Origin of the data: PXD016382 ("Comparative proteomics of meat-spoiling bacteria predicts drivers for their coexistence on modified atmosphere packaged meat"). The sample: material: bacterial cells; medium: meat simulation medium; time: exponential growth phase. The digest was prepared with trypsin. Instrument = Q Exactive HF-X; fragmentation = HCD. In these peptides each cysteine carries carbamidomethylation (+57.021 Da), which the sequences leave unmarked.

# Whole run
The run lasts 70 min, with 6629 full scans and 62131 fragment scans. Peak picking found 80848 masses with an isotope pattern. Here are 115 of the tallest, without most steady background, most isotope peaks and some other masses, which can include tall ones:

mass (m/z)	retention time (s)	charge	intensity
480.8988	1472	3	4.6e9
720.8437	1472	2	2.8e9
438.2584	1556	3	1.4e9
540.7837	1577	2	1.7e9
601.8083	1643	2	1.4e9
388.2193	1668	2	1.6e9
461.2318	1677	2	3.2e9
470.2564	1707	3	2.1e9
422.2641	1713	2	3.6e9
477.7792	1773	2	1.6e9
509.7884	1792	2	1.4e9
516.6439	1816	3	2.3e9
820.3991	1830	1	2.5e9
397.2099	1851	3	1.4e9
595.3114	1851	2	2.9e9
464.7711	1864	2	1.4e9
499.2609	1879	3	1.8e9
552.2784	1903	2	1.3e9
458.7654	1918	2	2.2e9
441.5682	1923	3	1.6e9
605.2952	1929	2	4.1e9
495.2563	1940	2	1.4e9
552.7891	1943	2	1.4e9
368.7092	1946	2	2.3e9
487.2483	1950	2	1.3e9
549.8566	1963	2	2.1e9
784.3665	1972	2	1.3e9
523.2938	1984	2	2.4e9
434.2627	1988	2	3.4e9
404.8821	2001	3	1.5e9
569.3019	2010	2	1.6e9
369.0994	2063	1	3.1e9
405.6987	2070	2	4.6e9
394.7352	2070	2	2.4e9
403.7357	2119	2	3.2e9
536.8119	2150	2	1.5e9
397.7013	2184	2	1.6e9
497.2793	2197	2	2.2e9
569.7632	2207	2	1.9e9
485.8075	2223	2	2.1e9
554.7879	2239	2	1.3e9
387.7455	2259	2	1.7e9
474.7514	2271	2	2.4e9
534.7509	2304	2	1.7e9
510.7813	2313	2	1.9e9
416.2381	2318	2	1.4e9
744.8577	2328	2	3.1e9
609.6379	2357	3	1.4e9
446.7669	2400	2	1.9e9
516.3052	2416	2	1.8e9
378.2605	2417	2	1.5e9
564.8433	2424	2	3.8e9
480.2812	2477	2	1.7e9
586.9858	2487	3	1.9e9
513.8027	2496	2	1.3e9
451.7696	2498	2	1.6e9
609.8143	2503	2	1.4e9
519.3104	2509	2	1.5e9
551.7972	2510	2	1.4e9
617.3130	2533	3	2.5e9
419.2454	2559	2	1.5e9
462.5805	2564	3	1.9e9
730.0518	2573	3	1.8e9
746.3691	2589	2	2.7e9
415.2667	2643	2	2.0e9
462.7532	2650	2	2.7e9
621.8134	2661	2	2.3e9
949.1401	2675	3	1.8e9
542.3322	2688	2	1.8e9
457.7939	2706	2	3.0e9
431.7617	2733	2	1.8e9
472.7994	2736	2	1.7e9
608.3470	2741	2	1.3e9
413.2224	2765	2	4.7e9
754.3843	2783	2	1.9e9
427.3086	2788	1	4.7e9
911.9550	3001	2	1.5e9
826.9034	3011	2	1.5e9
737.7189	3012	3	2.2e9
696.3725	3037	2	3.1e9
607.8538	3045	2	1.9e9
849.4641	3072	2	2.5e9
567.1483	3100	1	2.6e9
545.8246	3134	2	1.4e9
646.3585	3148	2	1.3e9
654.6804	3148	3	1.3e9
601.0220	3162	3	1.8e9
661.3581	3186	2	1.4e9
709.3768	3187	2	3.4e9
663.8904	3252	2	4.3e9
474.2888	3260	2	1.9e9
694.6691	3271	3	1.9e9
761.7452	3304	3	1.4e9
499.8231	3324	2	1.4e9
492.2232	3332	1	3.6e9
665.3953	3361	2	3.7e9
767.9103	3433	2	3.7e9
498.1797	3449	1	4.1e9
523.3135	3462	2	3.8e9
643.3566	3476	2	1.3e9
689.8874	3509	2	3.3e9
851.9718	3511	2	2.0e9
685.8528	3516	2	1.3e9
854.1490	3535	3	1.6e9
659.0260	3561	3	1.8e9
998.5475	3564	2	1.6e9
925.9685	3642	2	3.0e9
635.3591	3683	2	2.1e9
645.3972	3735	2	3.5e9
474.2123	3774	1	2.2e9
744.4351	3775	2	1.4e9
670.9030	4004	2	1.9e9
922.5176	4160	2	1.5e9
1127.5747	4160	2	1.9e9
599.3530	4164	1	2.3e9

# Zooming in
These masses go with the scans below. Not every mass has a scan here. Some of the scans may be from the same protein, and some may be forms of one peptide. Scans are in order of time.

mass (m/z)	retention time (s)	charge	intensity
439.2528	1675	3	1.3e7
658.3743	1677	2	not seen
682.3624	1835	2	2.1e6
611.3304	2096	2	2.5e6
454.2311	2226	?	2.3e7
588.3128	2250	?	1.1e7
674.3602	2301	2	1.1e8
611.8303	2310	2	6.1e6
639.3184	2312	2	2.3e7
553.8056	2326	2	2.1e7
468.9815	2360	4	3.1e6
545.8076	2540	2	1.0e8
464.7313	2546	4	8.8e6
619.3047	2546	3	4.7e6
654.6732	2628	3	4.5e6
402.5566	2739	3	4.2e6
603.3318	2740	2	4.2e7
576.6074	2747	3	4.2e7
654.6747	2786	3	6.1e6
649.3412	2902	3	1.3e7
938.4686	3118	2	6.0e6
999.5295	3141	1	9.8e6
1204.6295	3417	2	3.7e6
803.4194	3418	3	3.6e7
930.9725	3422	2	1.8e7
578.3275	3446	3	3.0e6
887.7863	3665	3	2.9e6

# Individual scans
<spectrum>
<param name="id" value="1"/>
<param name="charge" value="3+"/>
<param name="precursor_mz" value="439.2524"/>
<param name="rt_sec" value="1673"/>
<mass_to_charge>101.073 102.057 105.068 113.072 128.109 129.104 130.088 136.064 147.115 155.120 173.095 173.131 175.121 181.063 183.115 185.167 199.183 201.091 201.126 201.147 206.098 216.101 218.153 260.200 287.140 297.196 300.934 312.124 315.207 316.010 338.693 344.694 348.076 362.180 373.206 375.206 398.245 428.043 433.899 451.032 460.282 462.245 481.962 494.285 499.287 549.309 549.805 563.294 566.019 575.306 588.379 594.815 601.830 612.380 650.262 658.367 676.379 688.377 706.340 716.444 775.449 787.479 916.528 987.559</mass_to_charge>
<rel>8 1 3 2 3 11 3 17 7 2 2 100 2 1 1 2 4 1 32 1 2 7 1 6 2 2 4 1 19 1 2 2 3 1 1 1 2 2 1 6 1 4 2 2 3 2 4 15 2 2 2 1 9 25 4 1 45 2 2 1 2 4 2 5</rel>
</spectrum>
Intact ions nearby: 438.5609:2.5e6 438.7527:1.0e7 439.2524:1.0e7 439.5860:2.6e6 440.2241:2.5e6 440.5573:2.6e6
Assignment: ISQAEAQKAELK (confidence 0.99)
Source protein: Toxic anion resistance protein (RAK27_13155, A0AAW9JS43)
Fragment assignments: a2 173.131; b2 201.126; y1-H2O 129.104; y11^2 601.830; Imm-Q 101.073; internal SQ 216.101; y1 147.115; y2 260.200; y9 987.559; y10-NH3^2 549.805; y7 787.479; y1-NH3 130.088; y9^2 494.285; y10-H2O^2 549.309; y8 916.528; internal AE-CO 173.095; internal SQA 287.140; y5 588.379; y4 460.282; internal AE 201.091; Imm-E 102.057; y6 716.444; b2-H2O 183.115
Probable co-eluting peptide: TVITM(+15.99)PAK, charge 2, m/z 438.75; its peaks: y2 218.153; y3 315.207; y4 462.245; y5 563.294; y6 676.379; y7 775.449

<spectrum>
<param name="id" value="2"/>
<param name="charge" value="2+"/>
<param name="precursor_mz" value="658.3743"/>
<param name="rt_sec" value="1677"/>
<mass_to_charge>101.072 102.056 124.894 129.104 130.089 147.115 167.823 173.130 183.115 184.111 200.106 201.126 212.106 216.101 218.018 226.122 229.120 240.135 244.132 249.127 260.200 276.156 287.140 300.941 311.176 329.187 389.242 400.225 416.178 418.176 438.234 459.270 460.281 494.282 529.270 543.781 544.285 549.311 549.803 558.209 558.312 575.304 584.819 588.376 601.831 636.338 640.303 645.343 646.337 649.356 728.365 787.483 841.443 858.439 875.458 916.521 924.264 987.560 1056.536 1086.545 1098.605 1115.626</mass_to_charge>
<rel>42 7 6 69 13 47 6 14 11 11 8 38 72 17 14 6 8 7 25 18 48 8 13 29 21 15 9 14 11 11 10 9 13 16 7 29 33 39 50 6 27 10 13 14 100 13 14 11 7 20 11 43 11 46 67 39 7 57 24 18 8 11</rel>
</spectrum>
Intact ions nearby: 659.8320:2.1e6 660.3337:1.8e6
The same neutral mass as scan 1, at another charge and at about the same time. Shared peaks include scan 1's y2, y4, y5, y7, y8, y9, y9^2 and y11^2.
Assignment: ISQAEAQKAELK (confidence 0.99)
Source protein: Toxic anion resistance protein (RAK27_13155, A0AAW9JS43)
Fragment assignments: y11^2 601.831; y1-H2O 129.104; y9 987.560; y10-NH3^2 549.803; y2 260.200; y1 147.115; y7 787.483; Imm-Q 101.072; y8 916.521; y10-H2O^2 549.311; b2 201.126; y10^2 558.312; b10 1056.536; b3-H2O 311.176; p-H2O^2 649.356; internal SQ 216.101; y9^2 494.282; b3 329.187; a2 173.130; y5 588.376; b4 400.225; y4 460.281; internal SQA 287.140; y1-NH3 130.089; b7 728.365; y10 1115.626; b2-H2O 183.115; y3 389.242; internal QA 200.106; y10-NH3 1098.605; b5 529.270; Imm-E 102.056

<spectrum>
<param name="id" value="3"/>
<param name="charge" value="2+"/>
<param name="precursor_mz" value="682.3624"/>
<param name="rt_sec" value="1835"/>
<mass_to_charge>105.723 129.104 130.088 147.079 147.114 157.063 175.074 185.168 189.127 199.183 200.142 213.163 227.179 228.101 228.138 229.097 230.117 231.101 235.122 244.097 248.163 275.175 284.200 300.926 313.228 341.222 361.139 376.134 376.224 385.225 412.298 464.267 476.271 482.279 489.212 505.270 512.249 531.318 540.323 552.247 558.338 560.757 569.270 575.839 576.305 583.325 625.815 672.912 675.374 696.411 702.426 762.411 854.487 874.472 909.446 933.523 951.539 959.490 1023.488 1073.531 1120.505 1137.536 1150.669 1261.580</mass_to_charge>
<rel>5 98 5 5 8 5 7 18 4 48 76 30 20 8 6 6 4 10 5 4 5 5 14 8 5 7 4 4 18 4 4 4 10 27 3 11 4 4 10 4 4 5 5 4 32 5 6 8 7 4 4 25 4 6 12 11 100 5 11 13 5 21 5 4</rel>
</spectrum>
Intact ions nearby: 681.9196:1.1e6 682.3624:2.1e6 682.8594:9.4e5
Assignment: ILNNM(+15.99)SVAETQK (confidence 0.90)
Source protein: Toxic anion resistance protein (RAK27_13155, A0AAW9JS43)
Fragment assignments: y1-H2O 129.104; a2 199.183; y5 576.305; y7 762.411; y10 1137.536; b2 227.179; y3 376.224; y10-CH4SO 1073.531; y8 909.446; y4 505.270; y9 1023.488; y1 147.114; y6 675.374; b3 341.222; y11^2 625.815; y9-CH4SO 959.490; a3 313.228; y10^2 569.270; y10-NH3 1120.505; y1-NH3 130.088; y10-NH3^2 560.757; y2 275.175; internal NNM(+15.99) 376.134; y9^2 512.249

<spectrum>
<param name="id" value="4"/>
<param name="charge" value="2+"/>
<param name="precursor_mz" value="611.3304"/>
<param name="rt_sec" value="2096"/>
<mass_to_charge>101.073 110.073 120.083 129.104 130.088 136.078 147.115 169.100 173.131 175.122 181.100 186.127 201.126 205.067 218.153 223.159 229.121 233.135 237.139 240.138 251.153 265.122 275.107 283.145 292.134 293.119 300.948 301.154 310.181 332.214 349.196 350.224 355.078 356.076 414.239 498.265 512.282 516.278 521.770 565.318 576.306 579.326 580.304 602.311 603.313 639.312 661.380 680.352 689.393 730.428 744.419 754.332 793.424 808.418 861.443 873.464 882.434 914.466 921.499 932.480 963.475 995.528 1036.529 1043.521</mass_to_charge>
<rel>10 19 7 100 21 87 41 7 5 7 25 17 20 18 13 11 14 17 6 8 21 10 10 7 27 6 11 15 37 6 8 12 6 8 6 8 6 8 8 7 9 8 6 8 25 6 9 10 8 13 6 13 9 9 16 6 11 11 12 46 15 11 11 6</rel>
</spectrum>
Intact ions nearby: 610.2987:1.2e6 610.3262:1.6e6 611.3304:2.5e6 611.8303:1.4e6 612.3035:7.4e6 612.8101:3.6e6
Assignment: GKDIM(+15.99)AQIMAK (confidence 0.99)
Source protein: Toxic anion resistance protein (RAK27_13155, A0AAW9JS43)
Fragment assignments: y1-H2O 129.104; y1 147.115; y1-NH3 130.088; y2-NH3 201.126; b2 186.127; b3 301.154; y2 218.153; y8 921.499; y9 1036.529; Imm-Q 101.073; y6 661.380; y7 808.418; p-CH4SO^2 579.326; y3 349.196; b3-H2O 283.145; b2-NH3 169.100; b4 414.239; y7-CH4SO 744.419; b8 873.464
Probable co-eluting peptide: EVLKDVDDYK, charge 2, m/z 612.32; its peaks: b2 229.121; y2 310.181; y5 639.312; y6 754.332; y7 882.434; b8 914.466

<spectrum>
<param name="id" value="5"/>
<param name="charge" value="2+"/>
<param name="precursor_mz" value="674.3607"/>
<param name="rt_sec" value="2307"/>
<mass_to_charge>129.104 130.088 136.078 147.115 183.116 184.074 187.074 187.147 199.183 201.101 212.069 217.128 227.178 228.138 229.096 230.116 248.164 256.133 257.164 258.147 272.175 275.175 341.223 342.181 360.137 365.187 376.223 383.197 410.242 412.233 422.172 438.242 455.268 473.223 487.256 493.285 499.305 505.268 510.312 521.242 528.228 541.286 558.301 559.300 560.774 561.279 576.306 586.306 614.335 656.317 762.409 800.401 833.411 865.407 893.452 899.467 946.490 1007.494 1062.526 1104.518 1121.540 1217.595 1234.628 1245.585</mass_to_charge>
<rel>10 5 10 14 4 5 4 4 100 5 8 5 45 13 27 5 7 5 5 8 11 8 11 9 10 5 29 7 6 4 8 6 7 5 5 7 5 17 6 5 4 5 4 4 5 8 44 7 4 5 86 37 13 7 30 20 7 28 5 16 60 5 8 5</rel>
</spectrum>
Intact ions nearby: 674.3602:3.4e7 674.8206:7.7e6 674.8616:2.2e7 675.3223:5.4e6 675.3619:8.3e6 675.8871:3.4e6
Compared with scan 3, the neutral mass is about 16.00 Da lighter. The peaks in common include that scan's b2, b3, y1, y2, y3, y4, y5 and y7. Shifted by that mass, divided by the ion's charge: that scan's y8 to 893.452, y9 to 1007.494, y10 to 1121.540, y10^2 to 561.279.
Assignment: ILNNMSVAETQK (confidence 0.99)
Source protein: Toxic anion resistance protein (RAK27_13155, A0AAW9JS43)
Fragment assignments: a2 199.183; y7 762.409; y10 1121.540; b2 227.178; y5 576.306; y8 893.452; y3 376.223; y9 1007.494; internal NN 229.096; y4 505.268; y10-NH3 1104.518; y1 147.115; internal LN 228.138; b3 341.223; y1-H2O 129.104; internal NNM 360.137; internal LNN 342.181; y2 275.175; y11 1234.628; y2-NH3 258.147; y10^2 561.279; b4 455.268; b5 586.306; b4-NH3 438.242; y11-NH3 1217.595; internal NN-CO 201.101; b6-NH3 656.317; internal TQ 230.116; y2-H2O 257.164; internal LNNM 473.223; y4-H2O 487.256; y1-NH3 130.088; y5-H2O 558.301

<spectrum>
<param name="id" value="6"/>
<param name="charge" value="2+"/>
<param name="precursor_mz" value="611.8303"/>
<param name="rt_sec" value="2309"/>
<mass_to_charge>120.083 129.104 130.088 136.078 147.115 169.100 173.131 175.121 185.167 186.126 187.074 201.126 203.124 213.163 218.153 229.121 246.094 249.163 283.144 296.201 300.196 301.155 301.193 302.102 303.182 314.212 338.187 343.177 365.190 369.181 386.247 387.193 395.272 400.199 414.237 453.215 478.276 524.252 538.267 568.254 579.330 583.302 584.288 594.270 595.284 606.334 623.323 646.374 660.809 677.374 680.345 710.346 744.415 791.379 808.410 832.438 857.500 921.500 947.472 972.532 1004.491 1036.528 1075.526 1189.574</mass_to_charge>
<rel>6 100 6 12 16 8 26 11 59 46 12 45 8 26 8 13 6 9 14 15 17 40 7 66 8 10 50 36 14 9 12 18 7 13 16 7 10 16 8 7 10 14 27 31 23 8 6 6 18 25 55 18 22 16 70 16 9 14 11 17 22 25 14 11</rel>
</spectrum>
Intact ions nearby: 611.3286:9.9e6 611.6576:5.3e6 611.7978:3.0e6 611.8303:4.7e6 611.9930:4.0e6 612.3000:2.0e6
Assignment: GKDIMAQIM(+15.99)AK with an M+1 precursor (confidence 0.99)
Source protein: Toxic anion resistance protein (RAK27_13155, A0AAW9JS43)
Fragment assignments: y1-H2O 129.104; y7 808.410; b2 186.126; y2-NH3 201.126; b3 301.155; y6 677.374; y9 1036.528; y7-CH4SO 744.415; b9 1004.491; y9-CH4SO 972.532; y7-NH3 791.379; y1 147.115; b4 414.237; b10 1075.526; y8 921.500; y3 365.190; b3-H2O 283.144; a4 386.247; p-CH4SO^2 579.330; y4 478.276; y8-CH4SO 857.500; y5 606.334; y2 218.153; b2-NH3 169.100; b10^2 538.267; y3-CH4SO 301.193; y1-NH3 130.088

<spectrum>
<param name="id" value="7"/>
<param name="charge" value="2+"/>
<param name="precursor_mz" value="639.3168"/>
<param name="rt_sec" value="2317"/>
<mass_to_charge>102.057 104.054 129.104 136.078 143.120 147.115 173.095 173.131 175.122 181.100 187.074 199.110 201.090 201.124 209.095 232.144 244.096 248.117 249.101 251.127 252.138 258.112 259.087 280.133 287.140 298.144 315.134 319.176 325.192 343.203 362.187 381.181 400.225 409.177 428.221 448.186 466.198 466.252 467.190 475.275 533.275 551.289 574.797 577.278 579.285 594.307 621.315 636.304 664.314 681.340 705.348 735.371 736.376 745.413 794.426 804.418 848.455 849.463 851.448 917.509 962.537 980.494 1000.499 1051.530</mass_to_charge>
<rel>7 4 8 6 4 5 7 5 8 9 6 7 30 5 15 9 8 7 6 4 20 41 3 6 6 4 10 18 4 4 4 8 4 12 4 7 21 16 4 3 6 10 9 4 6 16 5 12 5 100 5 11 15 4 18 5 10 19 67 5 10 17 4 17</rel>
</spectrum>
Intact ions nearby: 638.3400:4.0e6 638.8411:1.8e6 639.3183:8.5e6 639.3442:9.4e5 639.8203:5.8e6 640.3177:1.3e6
Assignment: EPAEGISQFSGR (confidence 0.99)
Source protein: Toxic anion resistance protein (RAK27_13155, A0AAW9JS43)
Fragment assignments: y6 681.340; y8 851.448; internal AEG 258.112; internal AE 201.090; b5-H2O 466.198; y3 319.176; y7 794.426; y9 980.494; y10 1051.530; y5 594.307; y4 466.252; b2-H2O 209.095; b4-H2O 409.177; y11^2 574.797; y2 232.144; y1 175.122; a1 102.057; internal AE-CO 173.095; a2 199.110; b6-H2O 579.285; b3-H2O 280.133; y6-NH3 664.314; b3 298.144; y5-NH3 577.278
Probable co-eluting peptide: GEGAILVSSTGER, charge 2, m/z 638.34; its peaks: b2 187.074; b3 244.096; b4 315.134; b5 428.221; y6 636.304; y7 735.371; y8 848.455

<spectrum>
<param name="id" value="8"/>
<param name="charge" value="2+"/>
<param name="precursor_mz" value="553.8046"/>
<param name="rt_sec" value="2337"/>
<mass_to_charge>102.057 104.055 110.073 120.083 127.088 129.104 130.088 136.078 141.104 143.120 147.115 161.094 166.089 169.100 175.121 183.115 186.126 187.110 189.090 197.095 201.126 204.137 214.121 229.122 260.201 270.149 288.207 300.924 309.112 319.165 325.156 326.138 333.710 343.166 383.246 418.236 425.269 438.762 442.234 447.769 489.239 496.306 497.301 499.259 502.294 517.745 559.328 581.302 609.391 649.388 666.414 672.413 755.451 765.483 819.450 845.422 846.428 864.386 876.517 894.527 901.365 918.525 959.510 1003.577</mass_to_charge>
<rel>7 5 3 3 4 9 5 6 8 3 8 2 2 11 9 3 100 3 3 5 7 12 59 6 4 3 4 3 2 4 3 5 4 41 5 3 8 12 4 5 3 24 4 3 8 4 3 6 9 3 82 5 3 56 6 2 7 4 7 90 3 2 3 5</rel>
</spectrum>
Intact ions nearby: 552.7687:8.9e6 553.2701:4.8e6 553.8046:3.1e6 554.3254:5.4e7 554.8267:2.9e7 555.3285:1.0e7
Assignment: STVM(+15.99)LNQLGK (confidence 0.90)
Source protein: Toxic anion resistance protein (RAK27_13155, A0AAW9JS43)
Fragment assignments: y2-H2O 186.126; y2 204.137; y1-H2O 129.104; y1 147.115; y7 819.450; y1-NH3 130.088; y6 672.413; Imm-M 104.055; y2-NH3 187.110; b3-H2O 270.149; b2 189.090; y7-CH4SO 755.451; y5 559.328; y8 918.525; a2 161.094
Probable co-eluting peptide: NVEVGIAHIR, charge 2, m/z 554.33; its peaks: y1 175.121; b2 214.121; y2 288.207; b3 343.166; y3 425.269; b4 442.234; y4 496.306; b5 499.259; y5 609.391; y6 666.414; y7 765.483; y8 894.527

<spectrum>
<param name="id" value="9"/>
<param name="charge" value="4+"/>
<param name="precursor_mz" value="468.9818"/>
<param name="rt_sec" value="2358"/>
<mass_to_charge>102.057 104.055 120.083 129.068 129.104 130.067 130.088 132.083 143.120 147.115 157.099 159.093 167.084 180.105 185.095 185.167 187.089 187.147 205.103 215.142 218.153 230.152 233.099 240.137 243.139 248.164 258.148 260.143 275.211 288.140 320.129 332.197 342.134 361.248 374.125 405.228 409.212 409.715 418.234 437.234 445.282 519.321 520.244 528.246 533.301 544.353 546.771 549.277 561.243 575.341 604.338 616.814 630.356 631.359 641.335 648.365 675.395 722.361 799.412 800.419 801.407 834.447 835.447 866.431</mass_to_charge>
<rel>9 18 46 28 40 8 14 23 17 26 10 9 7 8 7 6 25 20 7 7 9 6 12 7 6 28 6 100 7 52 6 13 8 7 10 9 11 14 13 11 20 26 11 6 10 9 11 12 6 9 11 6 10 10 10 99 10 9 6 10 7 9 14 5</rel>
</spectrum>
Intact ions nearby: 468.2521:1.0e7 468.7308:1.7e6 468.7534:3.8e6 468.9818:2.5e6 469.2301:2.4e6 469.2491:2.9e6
Assignment: IM(+15.99)DKFEPEDFAEEKK with an M+1 precursor (confidence 0.95)
Source protein: Toxic anion resistance protein (RAK27_13155, A0AAW9JS43)
Fragment assignments: Imm-F 120.083; y1-H2O 129.104; y1 147.115; Imm-M 104.055; y1-NH3 130.088; y9^2 546.771; y5 604.338; y4 533.301; Imm-E 102.057; y2 275.211; y4-H2O^2 258.148; y7 866.431

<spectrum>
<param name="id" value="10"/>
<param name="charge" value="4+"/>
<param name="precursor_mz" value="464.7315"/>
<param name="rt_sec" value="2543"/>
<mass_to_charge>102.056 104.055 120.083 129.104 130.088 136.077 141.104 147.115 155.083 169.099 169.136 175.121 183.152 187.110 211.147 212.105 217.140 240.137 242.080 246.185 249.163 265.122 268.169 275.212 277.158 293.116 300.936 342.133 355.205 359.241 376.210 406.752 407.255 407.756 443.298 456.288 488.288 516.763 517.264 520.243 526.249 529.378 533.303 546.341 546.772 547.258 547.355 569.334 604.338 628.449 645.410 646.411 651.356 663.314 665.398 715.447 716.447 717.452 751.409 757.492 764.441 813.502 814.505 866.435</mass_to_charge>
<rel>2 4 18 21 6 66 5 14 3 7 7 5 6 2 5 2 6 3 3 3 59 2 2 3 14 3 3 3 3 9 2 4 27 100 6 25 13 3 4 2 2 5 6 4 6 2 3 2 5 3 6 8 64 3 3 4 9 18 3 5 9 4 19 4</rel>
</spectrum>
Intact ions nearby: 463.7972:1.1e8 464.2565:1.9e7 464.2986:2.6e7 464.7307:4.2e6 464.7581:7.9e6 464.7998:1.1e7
Assignment: IMDKFEPEDFAEEKK (confidence 0.90)
Source protein: Toxic anion resistance protein (RAK27_13155, A0AAW9JS43)
Fragment assignments: y1-H2O 129.104; Imm-F 120.083; y1 147.115; a2 217.140; y4 533.303; y1-NH3 130.088; y9^2 546.772; y5 604.338; Imm-M 104.055; y7 866.435; y2 275.212; y6 751.409; y6^2 376.210; Imm-E 102.056

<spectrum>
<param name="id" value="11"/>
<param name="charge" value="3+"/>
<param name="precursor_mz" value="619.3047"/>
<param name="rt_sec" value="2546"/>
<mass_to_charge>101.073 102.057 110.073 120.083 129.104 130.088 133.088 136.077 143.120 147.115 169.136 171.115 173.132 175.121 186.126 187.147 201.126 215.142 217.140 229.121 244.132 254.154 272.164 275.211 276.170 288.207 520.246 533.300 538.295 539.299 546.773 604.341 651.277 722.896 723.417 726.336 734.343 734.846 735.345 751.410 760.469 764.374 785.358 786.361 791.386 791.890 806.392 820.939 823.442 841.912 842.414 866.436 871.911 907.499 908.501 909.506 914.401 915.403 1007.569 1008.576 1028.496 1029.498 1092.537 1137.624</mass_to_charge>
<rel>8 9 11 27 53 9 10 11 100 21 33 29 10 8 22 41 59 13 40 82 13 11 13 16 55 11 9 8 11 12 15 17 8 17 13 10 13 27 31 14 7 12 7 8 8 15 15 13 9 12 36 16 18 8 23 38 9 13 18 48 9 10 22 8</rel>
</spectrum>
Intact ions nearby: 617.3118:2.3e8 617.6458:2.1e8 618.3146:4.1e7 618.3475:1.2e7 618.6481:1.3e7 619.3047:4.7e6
Same neutral mass as scan 10, at another charge and at about the same time. Shared peaks include scan 10's y1, y2, y4, y5, y6, y7 and y9^2.
Assignment: IMDKFEPEDFAEEKK (confidence 0.99)
Source protein: Toxic anion resistance protein (RAK27_13155, A0AAW9JS43)
Fragment assignments: y1-H2O 129.104; a2 217.140; Imm-F 120.083; y9 1092.537; y1 147.115; y14^2 871.911; y5 604.341; y7 866.436; y2 275.211; y13^2 806.392; y9^2 546.773; y6 751.410; b6 764.374; Imm-E 102.057; y1-NH3 130.088; y4 533.300

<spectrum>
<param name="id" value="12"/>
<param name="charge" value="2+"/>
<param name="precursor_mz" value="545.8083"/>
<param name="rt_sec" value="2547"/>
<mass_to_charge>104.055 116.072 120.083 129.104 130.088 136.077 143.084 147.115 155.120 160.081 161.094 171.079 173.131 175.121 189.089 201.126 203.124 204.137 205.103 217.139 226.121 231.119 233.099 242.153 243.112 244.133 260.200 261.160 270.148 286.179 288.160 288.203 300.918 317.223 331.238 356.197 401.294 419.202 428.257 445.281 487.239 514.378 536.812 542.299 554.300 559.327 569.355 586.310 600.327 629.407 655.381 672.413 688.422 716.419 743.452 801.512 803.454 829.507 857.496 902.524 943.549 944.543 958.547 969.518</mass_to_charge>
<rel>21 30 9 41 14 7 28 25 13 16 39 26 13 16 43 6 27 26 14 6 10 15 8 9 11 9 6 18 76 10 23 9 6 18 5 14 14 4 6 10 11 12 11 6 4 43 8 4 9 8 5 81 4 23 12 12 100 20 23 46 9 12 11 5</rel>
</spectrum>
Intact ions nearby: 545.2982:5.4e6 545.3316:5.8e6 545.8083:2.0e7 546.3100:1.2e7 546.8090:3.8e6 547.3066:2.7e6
Compared with scan 8, the neutral mass is about 15.99 Da lighter. Recurring here: scan 8's b2, y1, y2, y5 and y6. Moved by the same mass: scan 8's y7 to 803.454, y8 to 902.524.
Assignment: STVMLNQLGK (confidence 0.99)
Source protein: Toxic anion resistance protein (RAK27_13155, A0AAW9JS43)
Fragment assignments: y7 803.454; y6 672.413; b3-H2O 270.148; y8 902.524; y5 559.327; b2 189.089; y1-H2O 129.104; a2 161.094; internal VM-CO 203.124; b2-H2O 171.079; y2 204.137; y1 147.115; b3 288.160; Imm-M 104.055; y3 317.223; internal VM 231.119; y1-NH3 130.088; internal LNQ 356.197; internal TV-CO 173.131; internal NQ 243.112; internal MLNQ 487.239; y4 445.281; internal QL 242.153; internal TV 201.126; y4-NH3 428.257; y5-NH3 542.299; y6-NH3 655.381; b4 419.202

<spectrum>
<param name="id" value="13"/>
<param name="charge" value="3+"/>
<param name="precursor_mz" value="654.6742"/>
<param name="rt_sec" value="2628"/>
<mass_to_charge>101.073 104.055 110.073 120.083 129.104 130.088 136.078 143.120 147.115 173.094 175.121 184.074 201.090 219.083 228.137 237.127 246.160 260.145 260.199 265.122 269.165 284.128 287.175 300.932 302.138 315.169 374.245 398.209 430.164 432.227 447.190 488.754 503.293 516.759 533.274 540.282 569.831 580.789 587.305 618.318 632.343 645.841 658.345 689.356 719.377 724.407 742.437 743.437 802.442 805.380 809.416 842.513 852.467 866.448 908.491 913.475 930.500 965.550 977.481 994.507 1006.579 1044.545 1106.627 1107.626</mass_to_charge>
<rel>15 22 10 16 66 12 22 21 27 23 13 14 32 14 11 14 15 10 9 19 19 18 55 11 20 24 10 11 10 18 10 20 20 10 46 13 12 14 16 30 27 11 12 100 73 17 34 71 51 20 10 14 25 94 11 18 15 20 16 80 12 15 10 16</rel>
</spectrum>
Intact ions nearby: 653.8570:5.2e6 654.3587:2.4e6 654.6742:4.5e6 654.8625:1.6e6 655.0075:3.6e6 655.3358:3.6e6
Assignment: MKNNVAM(+15.99)LNQLADENIK (confidence 0.99)
Source protein: Toxic anion resistance protein (RAK27_13155, A0AAW9JS43)
Fragment assignments: y6 689.356; y1-H2O 129.104; y7 802.442; y5 618.318; y1 147.115; Imm-M 104.055; y4 503.293; b7 805.380; y8-NH3 913.475; b5 587.305; Imm-Q 101.073; y9 1044.545; y8 930.500; b10^2 580.789; y1-NH3 130.088; b6 658.345; b2 260.145; internal ADEN 430.164; y3 374.245; b9^2 516.759; y2 260.199
Probable co-eluting peptide: GSGIQFSVTGEAR, charge 2, m/z 654.84; its peaks: y1 175.121; y2 246.160; b4 315.169; y4 432.227; y5 533.274; y6 632.343; y7 719.377; y8 866.448; y9 994.507

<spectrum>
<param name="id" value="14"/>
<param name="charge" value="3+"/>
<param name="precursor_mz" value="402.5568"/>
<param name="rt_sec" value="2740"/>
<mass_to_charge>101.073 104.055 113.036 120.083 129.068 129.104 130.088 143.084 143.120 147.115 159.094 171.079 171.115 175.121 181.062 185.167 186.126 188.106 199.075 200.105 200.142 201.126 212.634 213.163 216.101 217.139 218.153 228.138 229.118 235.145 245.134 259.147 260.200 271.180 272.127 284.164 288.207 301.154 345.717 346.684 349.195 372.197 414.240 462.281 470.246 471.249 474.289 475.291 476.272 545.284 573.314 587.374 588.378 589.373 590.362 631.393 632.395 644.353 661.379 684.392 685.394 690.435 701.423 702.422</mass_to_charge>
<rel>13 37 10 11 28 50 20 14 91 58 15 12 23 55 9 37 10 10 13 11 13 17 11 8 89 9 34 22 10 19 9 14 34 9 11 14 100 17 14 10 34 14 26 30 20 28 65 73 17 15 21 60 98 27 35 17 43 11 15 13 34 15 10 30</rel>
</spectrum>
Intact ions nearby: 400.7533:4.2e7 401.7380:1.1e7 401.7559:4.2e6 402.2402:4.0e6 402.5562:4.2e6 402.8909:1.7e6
Compared with scan 4, the neutral mass is about 16.00 Da lighter. Shared peaks include scan 4's b2, b3, b4, y1, y2, y3 and y6.
Assignment: GKDIMAQIMAK (confidence 0.99)
Source protein: Toxic anion resistance protein (RAK27_13155, A0AAW9JS43)
Fragment assignments: y1 147.115; y1-H2O 129.104; Imm-M 104.055; y2 218.153; y3 349.195; y4 462.281; b4 414.240; y5-NH3 573.314; y1-NH3 130.088; b3 301.154; y2-NH3 201.126; y6 661.379; b5 545.284; y2-H2O 200.142; Imm-Q 101.073; y6-NH3 644.353; b2 186.126

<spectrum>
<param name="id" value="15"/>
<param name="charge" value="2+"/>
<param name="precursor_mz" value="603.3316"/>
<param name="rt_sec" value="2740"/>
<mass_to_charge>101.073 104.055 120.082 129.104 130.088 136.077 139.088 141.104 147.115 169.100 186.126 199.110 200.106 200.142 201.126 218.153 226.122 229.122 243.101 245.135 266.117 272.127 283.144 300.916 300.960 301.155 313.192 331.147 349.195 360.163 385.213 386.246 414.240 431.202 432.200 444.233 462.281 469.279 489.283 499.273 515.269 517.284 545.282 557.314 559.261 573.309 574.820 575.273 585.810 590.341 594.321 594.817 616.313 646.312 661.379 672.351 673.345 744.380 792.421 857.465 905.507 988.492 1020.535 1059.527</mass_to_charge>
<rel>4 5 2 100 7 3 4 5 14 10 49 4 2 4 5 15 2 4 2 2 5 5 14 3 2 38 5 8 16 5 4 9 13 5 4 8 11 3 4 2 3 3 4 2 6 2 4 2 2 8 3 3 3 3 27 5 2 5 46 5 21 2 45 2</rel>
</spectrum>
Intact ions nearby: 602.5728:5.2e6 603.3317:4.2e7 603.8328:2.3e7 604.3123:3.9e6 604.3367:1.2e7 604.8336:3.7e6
The same neutral mass as scan 14, at another charge and at about the same time. The peaks in common include that scan's b3, b4, b5, y1, y2, y3, y4 and y6.
Assignment: GKDIMAQIMAK (confidence 0.99)
Source protein: Toxic anion resistance protein (RAK27_13155, A0AAW9JS43)
Fragment assignments: y1-H2O 129.104; b2 186.126; y7 792.421; y9 1020.535; b3 301.155; y6 661.379; y8 905.507; y3 349.195; y2 218.153; b3-H2O 283.144; y1 147.115; b4 414.240; y4 462.281; b2-NH3 169.100; a4 386.246; internal IMAQ 444.233; y5 590.341; internal MAQ 331.147; y1-NH3 130.088; Imm-M 104.055; b7 744.380; b8 857.465; internal DIM 360.163; y2-NH3 201.126; internal DIMA 431.202; internal AQI 313.192; b5 545.282; y2-H2O 200.142; y10^2 574.820; internal DI 229.122; Imm-Q 101.073; p-NH3^2 594.817; p-H2O^2 594.321; a5 517.284; y5-NH3 573.309; internal IM 245.135; internal AQ 200.106

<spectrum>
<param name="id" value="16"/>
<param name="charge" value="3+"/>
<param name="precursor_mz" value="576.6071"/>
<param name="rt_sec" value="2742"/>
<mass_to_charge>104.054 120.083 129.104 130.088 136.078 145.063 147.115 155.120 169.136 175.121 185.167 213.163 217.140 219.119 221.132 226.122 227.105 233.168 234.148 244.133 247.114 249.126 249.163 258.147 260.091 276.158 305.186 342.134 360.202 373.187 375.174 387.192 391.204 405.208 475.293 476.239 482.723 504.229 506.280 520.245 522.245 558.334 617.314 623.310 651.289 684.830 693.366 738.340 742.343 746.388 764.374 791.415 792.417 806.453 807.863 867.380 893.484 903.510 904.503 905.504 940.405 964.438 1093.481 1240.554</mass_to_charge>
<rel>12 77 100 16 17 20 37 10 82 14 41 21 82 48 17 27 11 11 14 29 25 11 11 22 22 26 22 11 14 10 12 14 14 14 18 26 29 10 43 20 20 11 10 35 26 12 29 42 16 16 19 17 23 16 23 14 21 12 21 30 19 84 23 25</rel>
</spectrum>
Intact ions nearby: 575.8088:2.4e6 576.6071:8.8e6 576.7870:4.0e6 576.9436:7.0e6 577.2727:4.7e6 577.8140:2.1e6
Against scan 11, this peptide measures about 128.09 Da lighter. Recurring here: that scan's b6 and y1. Moved by the same mass, divided by the ion's charge: scan 11's y5 to 476.239 (y4 here), y6 to 623.310 (y5 here), y7 to 738.340 (y6 here), y9 to 964.438 (y8 here), y9^2 to 482.723 (y8^2 here).
Assignment: IMDKFEPEDFAEEK (confidence 0.99)
Source protein: Toxic anion resistance protein (RAK27_13155, A0AAW9JS43)
Fragment assignments: y1-H2O 129.104; y8 964.438; a2 217.140; Imm-F 120.083; y6 738.340; y1 147.115; y5 623.310; y8^2 482.723; y2 276.158; y4 476.239; y10 1240.554; y9 1093.481; y13^2 807.863; y2-H2O 258.147; internal MDKF 522.245; internal DKFE 520.245; b6 764.374; y1-NH3 130.088; y12^2 742.343; internal DKF 391.204; y7 867.380; y3-H2O 387.192; Imm-M 104.054; internal MDK 375.174; y11^2 684.830; internal PED 342.134; b5-H2O 617.314
Probable co-eluting peptide: M(+15.99)VLGLDPAYR, charge 2, m/z 575.81; its peaks: y1 175.121; b2 247.114; b3 360.202; y4 506.280; y7 791.415; y8 904.503

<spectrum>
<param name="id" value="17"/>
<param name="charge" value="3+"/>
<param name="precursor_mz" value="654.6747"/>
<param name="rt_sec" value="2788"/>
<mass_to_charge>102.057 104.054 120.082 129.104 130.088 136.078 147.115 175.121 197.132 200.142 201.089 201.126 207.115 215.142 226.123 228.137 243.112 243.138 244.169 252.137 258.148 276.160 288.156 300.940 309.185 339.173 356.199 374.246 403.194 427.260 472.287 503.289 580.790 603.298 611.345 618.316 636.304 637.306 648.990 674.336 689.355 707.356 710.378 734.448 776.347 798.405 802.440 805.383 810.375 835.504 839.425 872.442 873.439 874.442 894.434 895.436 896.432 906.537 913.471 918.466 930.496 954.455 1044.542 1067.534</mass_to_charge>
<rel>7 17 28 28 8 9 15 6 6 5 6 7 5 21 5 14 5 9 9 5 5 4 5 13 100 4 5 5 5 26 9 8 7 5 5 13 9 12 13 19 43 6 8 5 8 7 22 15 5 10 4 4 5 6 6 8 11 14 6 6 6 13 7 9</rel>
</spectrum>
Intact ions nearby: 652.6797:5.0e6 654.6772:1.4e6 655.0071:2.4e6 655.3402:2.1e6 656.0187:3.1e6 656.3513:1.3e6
Same precursor as scan 13, but 3 min later. A modification may sit on another residue here, which would move the fragments between the two sites. Recurring here: scan 13's y1, y3, y4, y5, y6, y7, y8 and y9.
Assignment: M(+15.99)KNNVAMLNQLADENIK (confidence 0.99)
Source protein: Toxic anion resistance protein (RAK27_13155, A0AAW9JS43)
Fragment assignments: y6 689.355; y1-H2O 129.104; y7 802.440; b6 674.336; Imm-M 104.054; y1 147.115; b7 805.383; p-NH3^3 648.990; y5 618.316; y4-H2O^2 243.138; y1-NH3 130.088; y4 503.289; b10^2 580.790; y9 1044.542; Imm-E 102.057; b8 918.466; y8-NH3 913.471; y8 930.496; internal LNQ 356.199; b7^2 403.194; b5 603.298; y3 374.246

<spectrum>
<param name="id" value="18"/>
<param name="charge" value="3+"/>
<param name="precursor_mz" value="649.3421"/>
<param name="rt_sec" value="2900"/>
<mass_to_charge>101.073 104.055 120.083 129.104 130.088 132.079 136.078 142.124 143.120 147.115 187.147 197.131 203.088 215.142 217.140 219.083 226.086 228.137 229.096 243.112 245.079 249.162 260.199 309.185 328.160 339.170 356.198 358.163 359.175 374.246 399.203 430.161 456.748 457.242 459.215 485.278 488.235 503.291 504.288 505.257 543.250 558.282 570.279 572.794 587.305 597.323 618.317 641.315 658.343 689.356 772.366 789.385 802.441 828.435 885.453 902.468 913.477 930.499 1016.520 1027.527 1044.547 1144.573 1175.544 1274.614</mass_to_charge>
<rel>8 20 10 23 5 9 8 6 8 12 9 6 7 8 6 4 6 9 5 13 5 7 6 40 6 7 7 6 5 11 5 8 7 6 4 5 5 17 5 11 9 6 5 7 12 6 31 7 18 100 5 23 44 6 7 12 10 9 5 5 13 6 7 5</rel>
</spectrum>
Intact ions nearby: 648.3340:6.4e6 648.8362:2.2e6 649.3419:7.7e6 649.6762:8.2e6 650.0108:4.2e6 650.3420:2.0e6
Against scan 13, the neutral mass is about 16.00 Da lighter. The peaks in common include scan 13's y2, y3, y4, y5, y6, y7, y8 and y9. Shifted by that mass, divided by the ion's charge: scan 13's b7 to 789.385, b10^2 to 572.794.
Assignment: MKNNVAMLNQLADENIK (confidence 0.99)
Source protein: Toxic anion resistance protein (RAK27_13155, A0AAW9JS43)
Fragment assignments: y6 689.356; y7 802.441; y5 618.317; b7 789.385; y1-H2O 129.104; Imm-M 104.055; b6 658.343; y4 503.291; internal NQ 243.112; y9 1044.547; b5 587.305; y1 147.115; b8 902.468; y3 374.246; y8-NH3 913.477; y8 930.499; internal LN 228.137; internal ADEN 430.161; Imm-Q 101.073; b10^2 572.794; internal LNQ 356.198; internal AM 203.088; b6-NH3 641.315; y8-H2O^2 456.748; y2 260.199; y8-NH3^2 457.242; b10 1144.573; y1-NH3 130.088; internal NN 229.096; b5-NH3 570.279; b9 1016.520; y9-NH3 1027.527; b7-NH3 772.366; internal DE 245.079; internal NNVA 399.203; y4-H2O 485.278; b4 488.235

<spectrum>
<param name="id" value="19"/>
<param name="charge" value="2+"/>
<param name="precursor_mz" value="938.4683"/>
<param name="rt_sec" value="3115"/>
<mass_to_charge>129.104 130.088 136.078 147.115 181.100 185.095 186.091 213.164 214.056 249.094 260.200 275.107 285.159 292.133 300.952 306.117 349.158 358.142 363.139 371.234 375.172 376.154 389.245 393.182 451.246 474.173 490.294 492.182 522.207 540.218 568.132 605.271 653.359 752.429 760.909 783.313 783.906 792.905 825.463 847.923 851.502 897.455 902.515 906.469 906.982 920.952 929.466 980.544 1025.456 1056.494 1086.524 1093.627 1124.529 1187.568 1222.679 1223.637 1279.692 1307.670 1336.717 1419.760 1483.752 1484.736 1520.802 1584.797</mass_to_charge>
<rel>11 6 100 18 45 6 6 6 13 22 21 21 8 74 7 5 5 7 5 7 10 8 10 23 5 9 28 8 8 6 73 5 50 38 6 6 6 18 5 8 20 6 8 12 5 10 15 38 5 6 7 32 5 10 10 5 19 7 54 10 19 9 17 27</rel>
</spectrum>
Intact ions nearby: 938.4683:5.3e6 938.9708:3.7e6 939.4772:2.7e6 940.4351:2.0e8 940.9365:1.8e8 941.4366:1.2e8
Assignment: YQTM(+15.99)GGEIEVVYTEIK (confidence 0.99)
Source protein: Toxic anion resistance protein (RAK27_13155, A0AAW9JS43)
Fragment assignments: Imm-Y 136.078; b2 292.133; y12 1336.717; y5 653.359; y6 752.429; y8 980.544; y9 1093.627; y4 490.294; y14 1584.797; b3 393.182; internal TM(+15.99) 249.094; y2 260.200; b2-NH3 275.107; y7 851.502; y11 1279.692; y13 1483.752; y14^2 792.905; y1 147.115; y14-CH4SO 1520.802; p-H2O^2 929.466; p-CH4SO^2 906.469; y1-H2O 129.104; y13-CH4SO 1419.760; y3 389.245; y10 1222.679; b3-H2O 375.172; y15-H2O^2 847.923; b4-H2O 522.207; b3-NH3 376.154; y3-H2O 371.234; b4 540.218; y1-NH3 130.088; y14-CH4SO^2 760.909; b7 783.313; y14-H2O^2 783.906; internal TM(+15.99)GG 363.139; internal TM(+15.99)G 306.117

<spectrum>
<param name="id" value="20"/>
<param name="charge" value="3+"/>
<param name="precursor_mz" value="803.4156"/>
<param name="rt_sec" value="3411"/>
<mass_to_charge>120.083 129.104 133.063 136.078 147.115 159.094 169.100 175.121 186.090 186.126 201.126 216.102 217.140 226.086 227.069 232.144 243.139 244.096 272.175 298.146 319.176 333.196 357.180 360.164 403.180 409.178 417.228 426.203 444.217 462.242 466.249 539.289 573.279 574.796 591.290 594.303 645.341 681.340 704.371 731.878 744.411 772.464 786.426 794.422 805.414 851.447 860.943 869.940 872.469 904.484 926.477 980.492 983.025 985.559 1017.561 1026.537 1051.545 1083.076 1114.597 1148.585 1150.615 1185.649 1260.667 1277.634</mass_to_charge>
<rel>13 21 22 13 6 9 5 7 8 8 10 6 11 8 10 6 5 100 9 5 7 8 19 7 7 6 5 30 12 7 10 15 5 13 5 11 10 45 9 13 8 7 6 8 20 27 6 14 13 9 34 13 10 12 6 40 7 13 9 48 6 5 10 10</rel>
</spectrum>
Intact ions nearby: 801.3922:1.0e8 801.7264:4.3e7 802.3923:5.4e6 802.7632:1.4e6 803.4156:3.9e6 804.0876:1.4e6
Against scan 7, this peptide measures about 1130.61 Da heavier. The peaks in common include scan 7's y3, y4, y5, y6, y7, y8, y9 and y11^2.
Assignment: DQISILEFGKEPAEGISQFSGR (confidence 0.99)
Source protein: Toxic anion resistance protein (RAK27_13155, A0AAW9JS43)
Fragment assignments: b2 244.096; y11 1148.585; y6 681.340; y19^2 1026.537; y17^2 926.477; b4-H2O 426.203; y8 851.447; y15^2 805.414; b3 357.180; b5-H2O 539.289; y16^2 869.940; Imm-F 120.083; y20^2 1083.076; y9 980.492; y14^2 731.878; y11^2 574.796; b4 444.217; y5 594.303; y12 1277.634; b11 1260.667; y4 466.249; internal IS 201.126; b2-NH3 227.069; y18^2 983.025; b10-NH3 1114.597; b2-H2O 226.086; y7 794.422; internal GK 186.126; internal FGK 333.196; y1 175.121; y3 319.176; internal EFGK 462.242; y2 232.144; a2 216.102; internal EPA 298.146; y8-H2O^2 417.228; internal PA 169.100; internal LE 243.139

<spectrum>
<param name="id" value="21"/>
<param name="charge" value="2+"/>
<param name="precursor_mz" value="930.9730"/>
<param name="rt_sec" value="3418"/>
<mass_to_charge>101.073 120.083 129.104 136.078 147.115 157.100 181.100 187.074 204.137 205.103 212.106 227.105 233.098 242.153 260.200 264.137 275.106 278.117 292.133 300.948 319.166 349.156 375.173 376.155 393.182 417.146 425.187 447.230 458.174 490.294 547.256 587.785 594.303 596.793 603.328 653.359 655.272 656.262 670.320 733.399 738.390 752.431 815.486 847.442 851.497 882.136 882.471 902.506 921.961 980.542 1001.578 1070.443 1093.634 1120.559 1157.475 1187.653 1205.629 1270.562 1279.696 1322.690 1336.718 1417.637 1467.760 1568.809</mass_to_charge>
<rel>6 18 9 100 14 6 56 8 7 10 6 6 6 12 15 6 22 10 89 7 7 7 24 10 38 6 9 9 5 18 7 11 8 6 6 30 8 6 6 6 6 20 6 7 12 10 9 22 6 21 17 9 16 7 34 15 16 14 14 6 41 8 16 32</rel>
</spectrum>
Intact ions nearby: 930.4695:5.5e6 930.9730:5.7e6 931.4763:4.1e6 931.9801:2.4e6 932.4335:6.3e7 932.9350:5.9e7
Assignment: YQTMGGEIEVVYTEIK with an M+1 precursor (confidence 0.99)
Source protein: Toxic anion resistance protein (RAK27_13155, A0AAW9JS43)
Fragment assignments: Imm-Y 136.078; b2 292.133; y12 1336.718; b3 393.182; y14 1568.809; y5 653.359; b3-H2O 375.173; b2-NH3 275.106; y8 980.542; y6 752.431; y4 490.294; y9 1093.634; y13 1467.760; y2 260.200; y1 147.115; y11 1279.696; y7 851.497; internal TM-CO 205.103; b3-NH3 376.155; y1-H2O 129.104; internal GE 187.074; p-NH3^2 921.961; internal TM 233.098; Imm-Q 101.073; y10-NH3^2 603.328; a2 264.137

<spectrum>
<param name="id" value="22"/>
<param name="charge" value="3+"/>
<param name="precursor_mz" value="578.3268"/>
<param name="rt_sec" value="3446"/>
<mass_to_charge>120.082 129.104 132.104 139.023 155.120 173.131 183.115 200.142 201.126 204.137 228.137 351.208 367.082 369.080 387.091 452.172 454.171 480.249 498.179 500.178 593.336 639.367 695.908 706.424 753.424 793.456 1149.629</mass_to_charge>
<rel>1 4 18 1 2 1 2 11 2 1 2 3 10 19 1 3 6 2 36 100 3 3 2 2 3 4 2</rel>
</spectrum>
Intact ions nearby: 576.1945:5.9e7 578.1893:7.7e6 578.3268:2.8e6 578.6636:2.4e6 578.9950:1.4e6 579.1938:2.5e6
Assignment: NIDIKDQISILEFGK (confidence 0.99)
Source protein: Toxic anion resistance protein (RAK27_13155, A0AAW9JS43)
Fragment assignments: a2 200.142; y1-H2O 129.104; y7 793.456; y5 593.336; y3 351.208; y13^2 753.424; y11^2 639.367; y10 1149.629; b2 228.137; y4 480.249; y6 706.424; y12^2 695.908; y2 204.137; Imm-F 120.082

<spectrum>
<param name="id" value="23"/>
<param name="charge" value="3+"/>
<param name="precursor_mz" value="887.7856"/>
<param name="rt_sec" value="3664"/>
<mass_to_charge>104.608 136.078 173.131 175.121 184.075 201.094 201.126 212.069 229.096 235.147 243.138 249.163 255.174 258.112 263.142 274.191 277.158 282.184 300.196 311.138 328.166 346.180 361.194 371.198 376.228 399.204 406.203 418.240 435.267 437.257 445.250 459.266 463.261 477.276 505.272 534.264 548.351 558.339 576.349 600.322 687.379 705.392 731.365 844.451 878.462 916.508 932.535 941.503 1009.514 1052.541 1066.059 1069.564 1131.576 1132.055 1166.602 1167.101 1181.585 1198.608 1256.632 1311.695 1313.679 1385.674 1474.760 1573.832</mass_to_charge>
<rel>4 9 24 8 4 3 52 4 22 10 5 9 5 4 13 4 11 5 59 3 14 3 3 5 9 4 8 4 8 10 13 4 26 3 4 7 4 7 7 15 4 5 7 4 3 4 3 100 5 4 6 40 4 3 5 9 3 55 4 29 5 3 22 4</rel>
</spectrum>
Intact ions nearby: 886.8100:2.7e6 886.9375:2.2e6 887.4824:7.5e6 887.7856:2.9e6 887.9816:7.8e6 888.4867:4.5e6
Assignment: NNVAMLN(+0.98)QLADENIKYYFELEK with an M+1 precursor (confidence 0.15); or NNVAMLNQLADEN(+0.98)IKYYFELEK with an M+1 precursor (confidence 0.15); or other (confidence 0.70)
Source protein: Toxic anion resistance protein (RAK27_13155, A0AAW9JS43), if the peptide is right
Fragment assignments for the first candidate: b2 229.096; b3 328.166; Imm-Y 136.078; y6-NH3^2 406.203; b4 399.204; b2-NH3 212.069; b3-NH3 311.138

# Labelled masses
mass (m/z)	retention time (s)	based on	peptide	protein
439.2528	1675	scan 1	ISQAEAQKAELK	Toxic anion resistance protein (A0AAW9JS43)
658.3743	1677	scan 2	ISQAEAQKAELK	Toxic anion resistance protein (A0AAW9JS43)
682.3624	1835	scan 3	ILNNM(+15.99)SVAETQK	Toxic anion resistance protein (A0AAW9JS43)
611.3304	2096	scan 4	GKDIM(+15.99)AQIMAK	Toxic anion resistance protein (A0AAW9JS43)
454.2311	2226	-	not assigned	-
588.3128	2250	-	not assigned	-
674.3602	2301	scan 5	ILNNMSVAETQK	Toxic anion resistance protein (A0AAW9JS43)
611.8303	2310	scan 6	GKDIMAQIM(+15.99)AK with an M+1 precursor	Toxic anion resistance protein (A0AAW9JS43)
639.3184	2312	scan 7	EPAEGISQFSGR	Toxic anion resistance protein (A0AAW9JS43)
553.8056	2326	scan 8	STVM(+15.99)LNQLGK	Toxic anion resistance protein (A0AAW9JS43)
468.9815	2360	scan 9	IM(+15.99)DKFEPEDFAEEKK with an M+1 precursor	Toxic anion resistance protein (A0AAW9JS43)
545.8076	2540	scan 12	STVMLNQLGK	Toxic anion resistance protein (A0AAW9JS43)
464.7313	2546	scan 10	IMDKFEPEDFAEEKK	Toxic anion resistance protein (A0AAW9JS43)
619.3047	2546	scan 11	IMDKFEPEDFAEEKK	Toxic anion resistance protein (A0AAW9JS43)
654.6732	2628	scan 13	MKNNVAM(+15.99)LNQLADENIK	Toxic anion resistance protein (A0AAW9JS43)
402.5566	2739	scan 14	GKDIMAQIMAK	Toxic anion resistance protein (A0AAW9JS43)
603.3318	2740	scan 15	GKDIMAQIMAK	Toxic anion resistance protein (A0AAW9JS43)
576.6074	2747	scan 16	IMDKFEPEDFAEEK	Toxic anion resistance protein (A0AAW9JS43)
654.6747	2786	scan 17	M(+15.99)KNNVAMLNQLADENIK	Toxic anion resistance protein (A0AAW9JS43)
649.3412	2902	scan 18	MKNNVAMLNQLADENIK	Toxic anion resistance protein (A0AAW9JS43)
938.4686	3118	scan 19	YQTM(+15.99)GGEIEVVYTEIK	Toxic anion resistance protein (A0AAW9JS43)
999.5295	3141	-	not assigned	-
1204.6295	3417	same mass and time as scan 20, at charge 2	DQISILEFGKEPAEGISQFSGR	Toxic anion resistance protein (A0AAW9JS43)
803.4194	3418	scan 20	DQISILEFGKEPAEGISQFSGR	Toxic anion resistance protein (A0AAW9JS43)
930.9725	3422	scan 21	YQTMGGEIEVVYTEIK with an M+1 precursor	Toxic anion resistance protein (A0AAW9JS43)
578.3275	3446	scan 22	NIDIKDQISILEFGK	Toxic anion resistance protein (A0AAW9JS43)
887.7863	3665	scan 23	NNVAMLN(+0.98)QLADENIKYYFELEK with an M+1 precursor (only a guess)	Toxic anion resistance protein (A0AAW9JS43), if the peptide is right

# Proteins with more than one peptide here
- Scans 1, 2, 3, 4, 5, 6, 7, 8, 9, 10, 11, 12, 13, 14, 15, 16, 17, 18, 19, 20, 21 and 22: 11 peptides of Toxic anion resistance protein (RAK27_13155, A0AAW9JS43). These scans cover residues 21-32, 43-106, 116-142 and 148-164 of its 367 residues. Scan 23 may belong here too.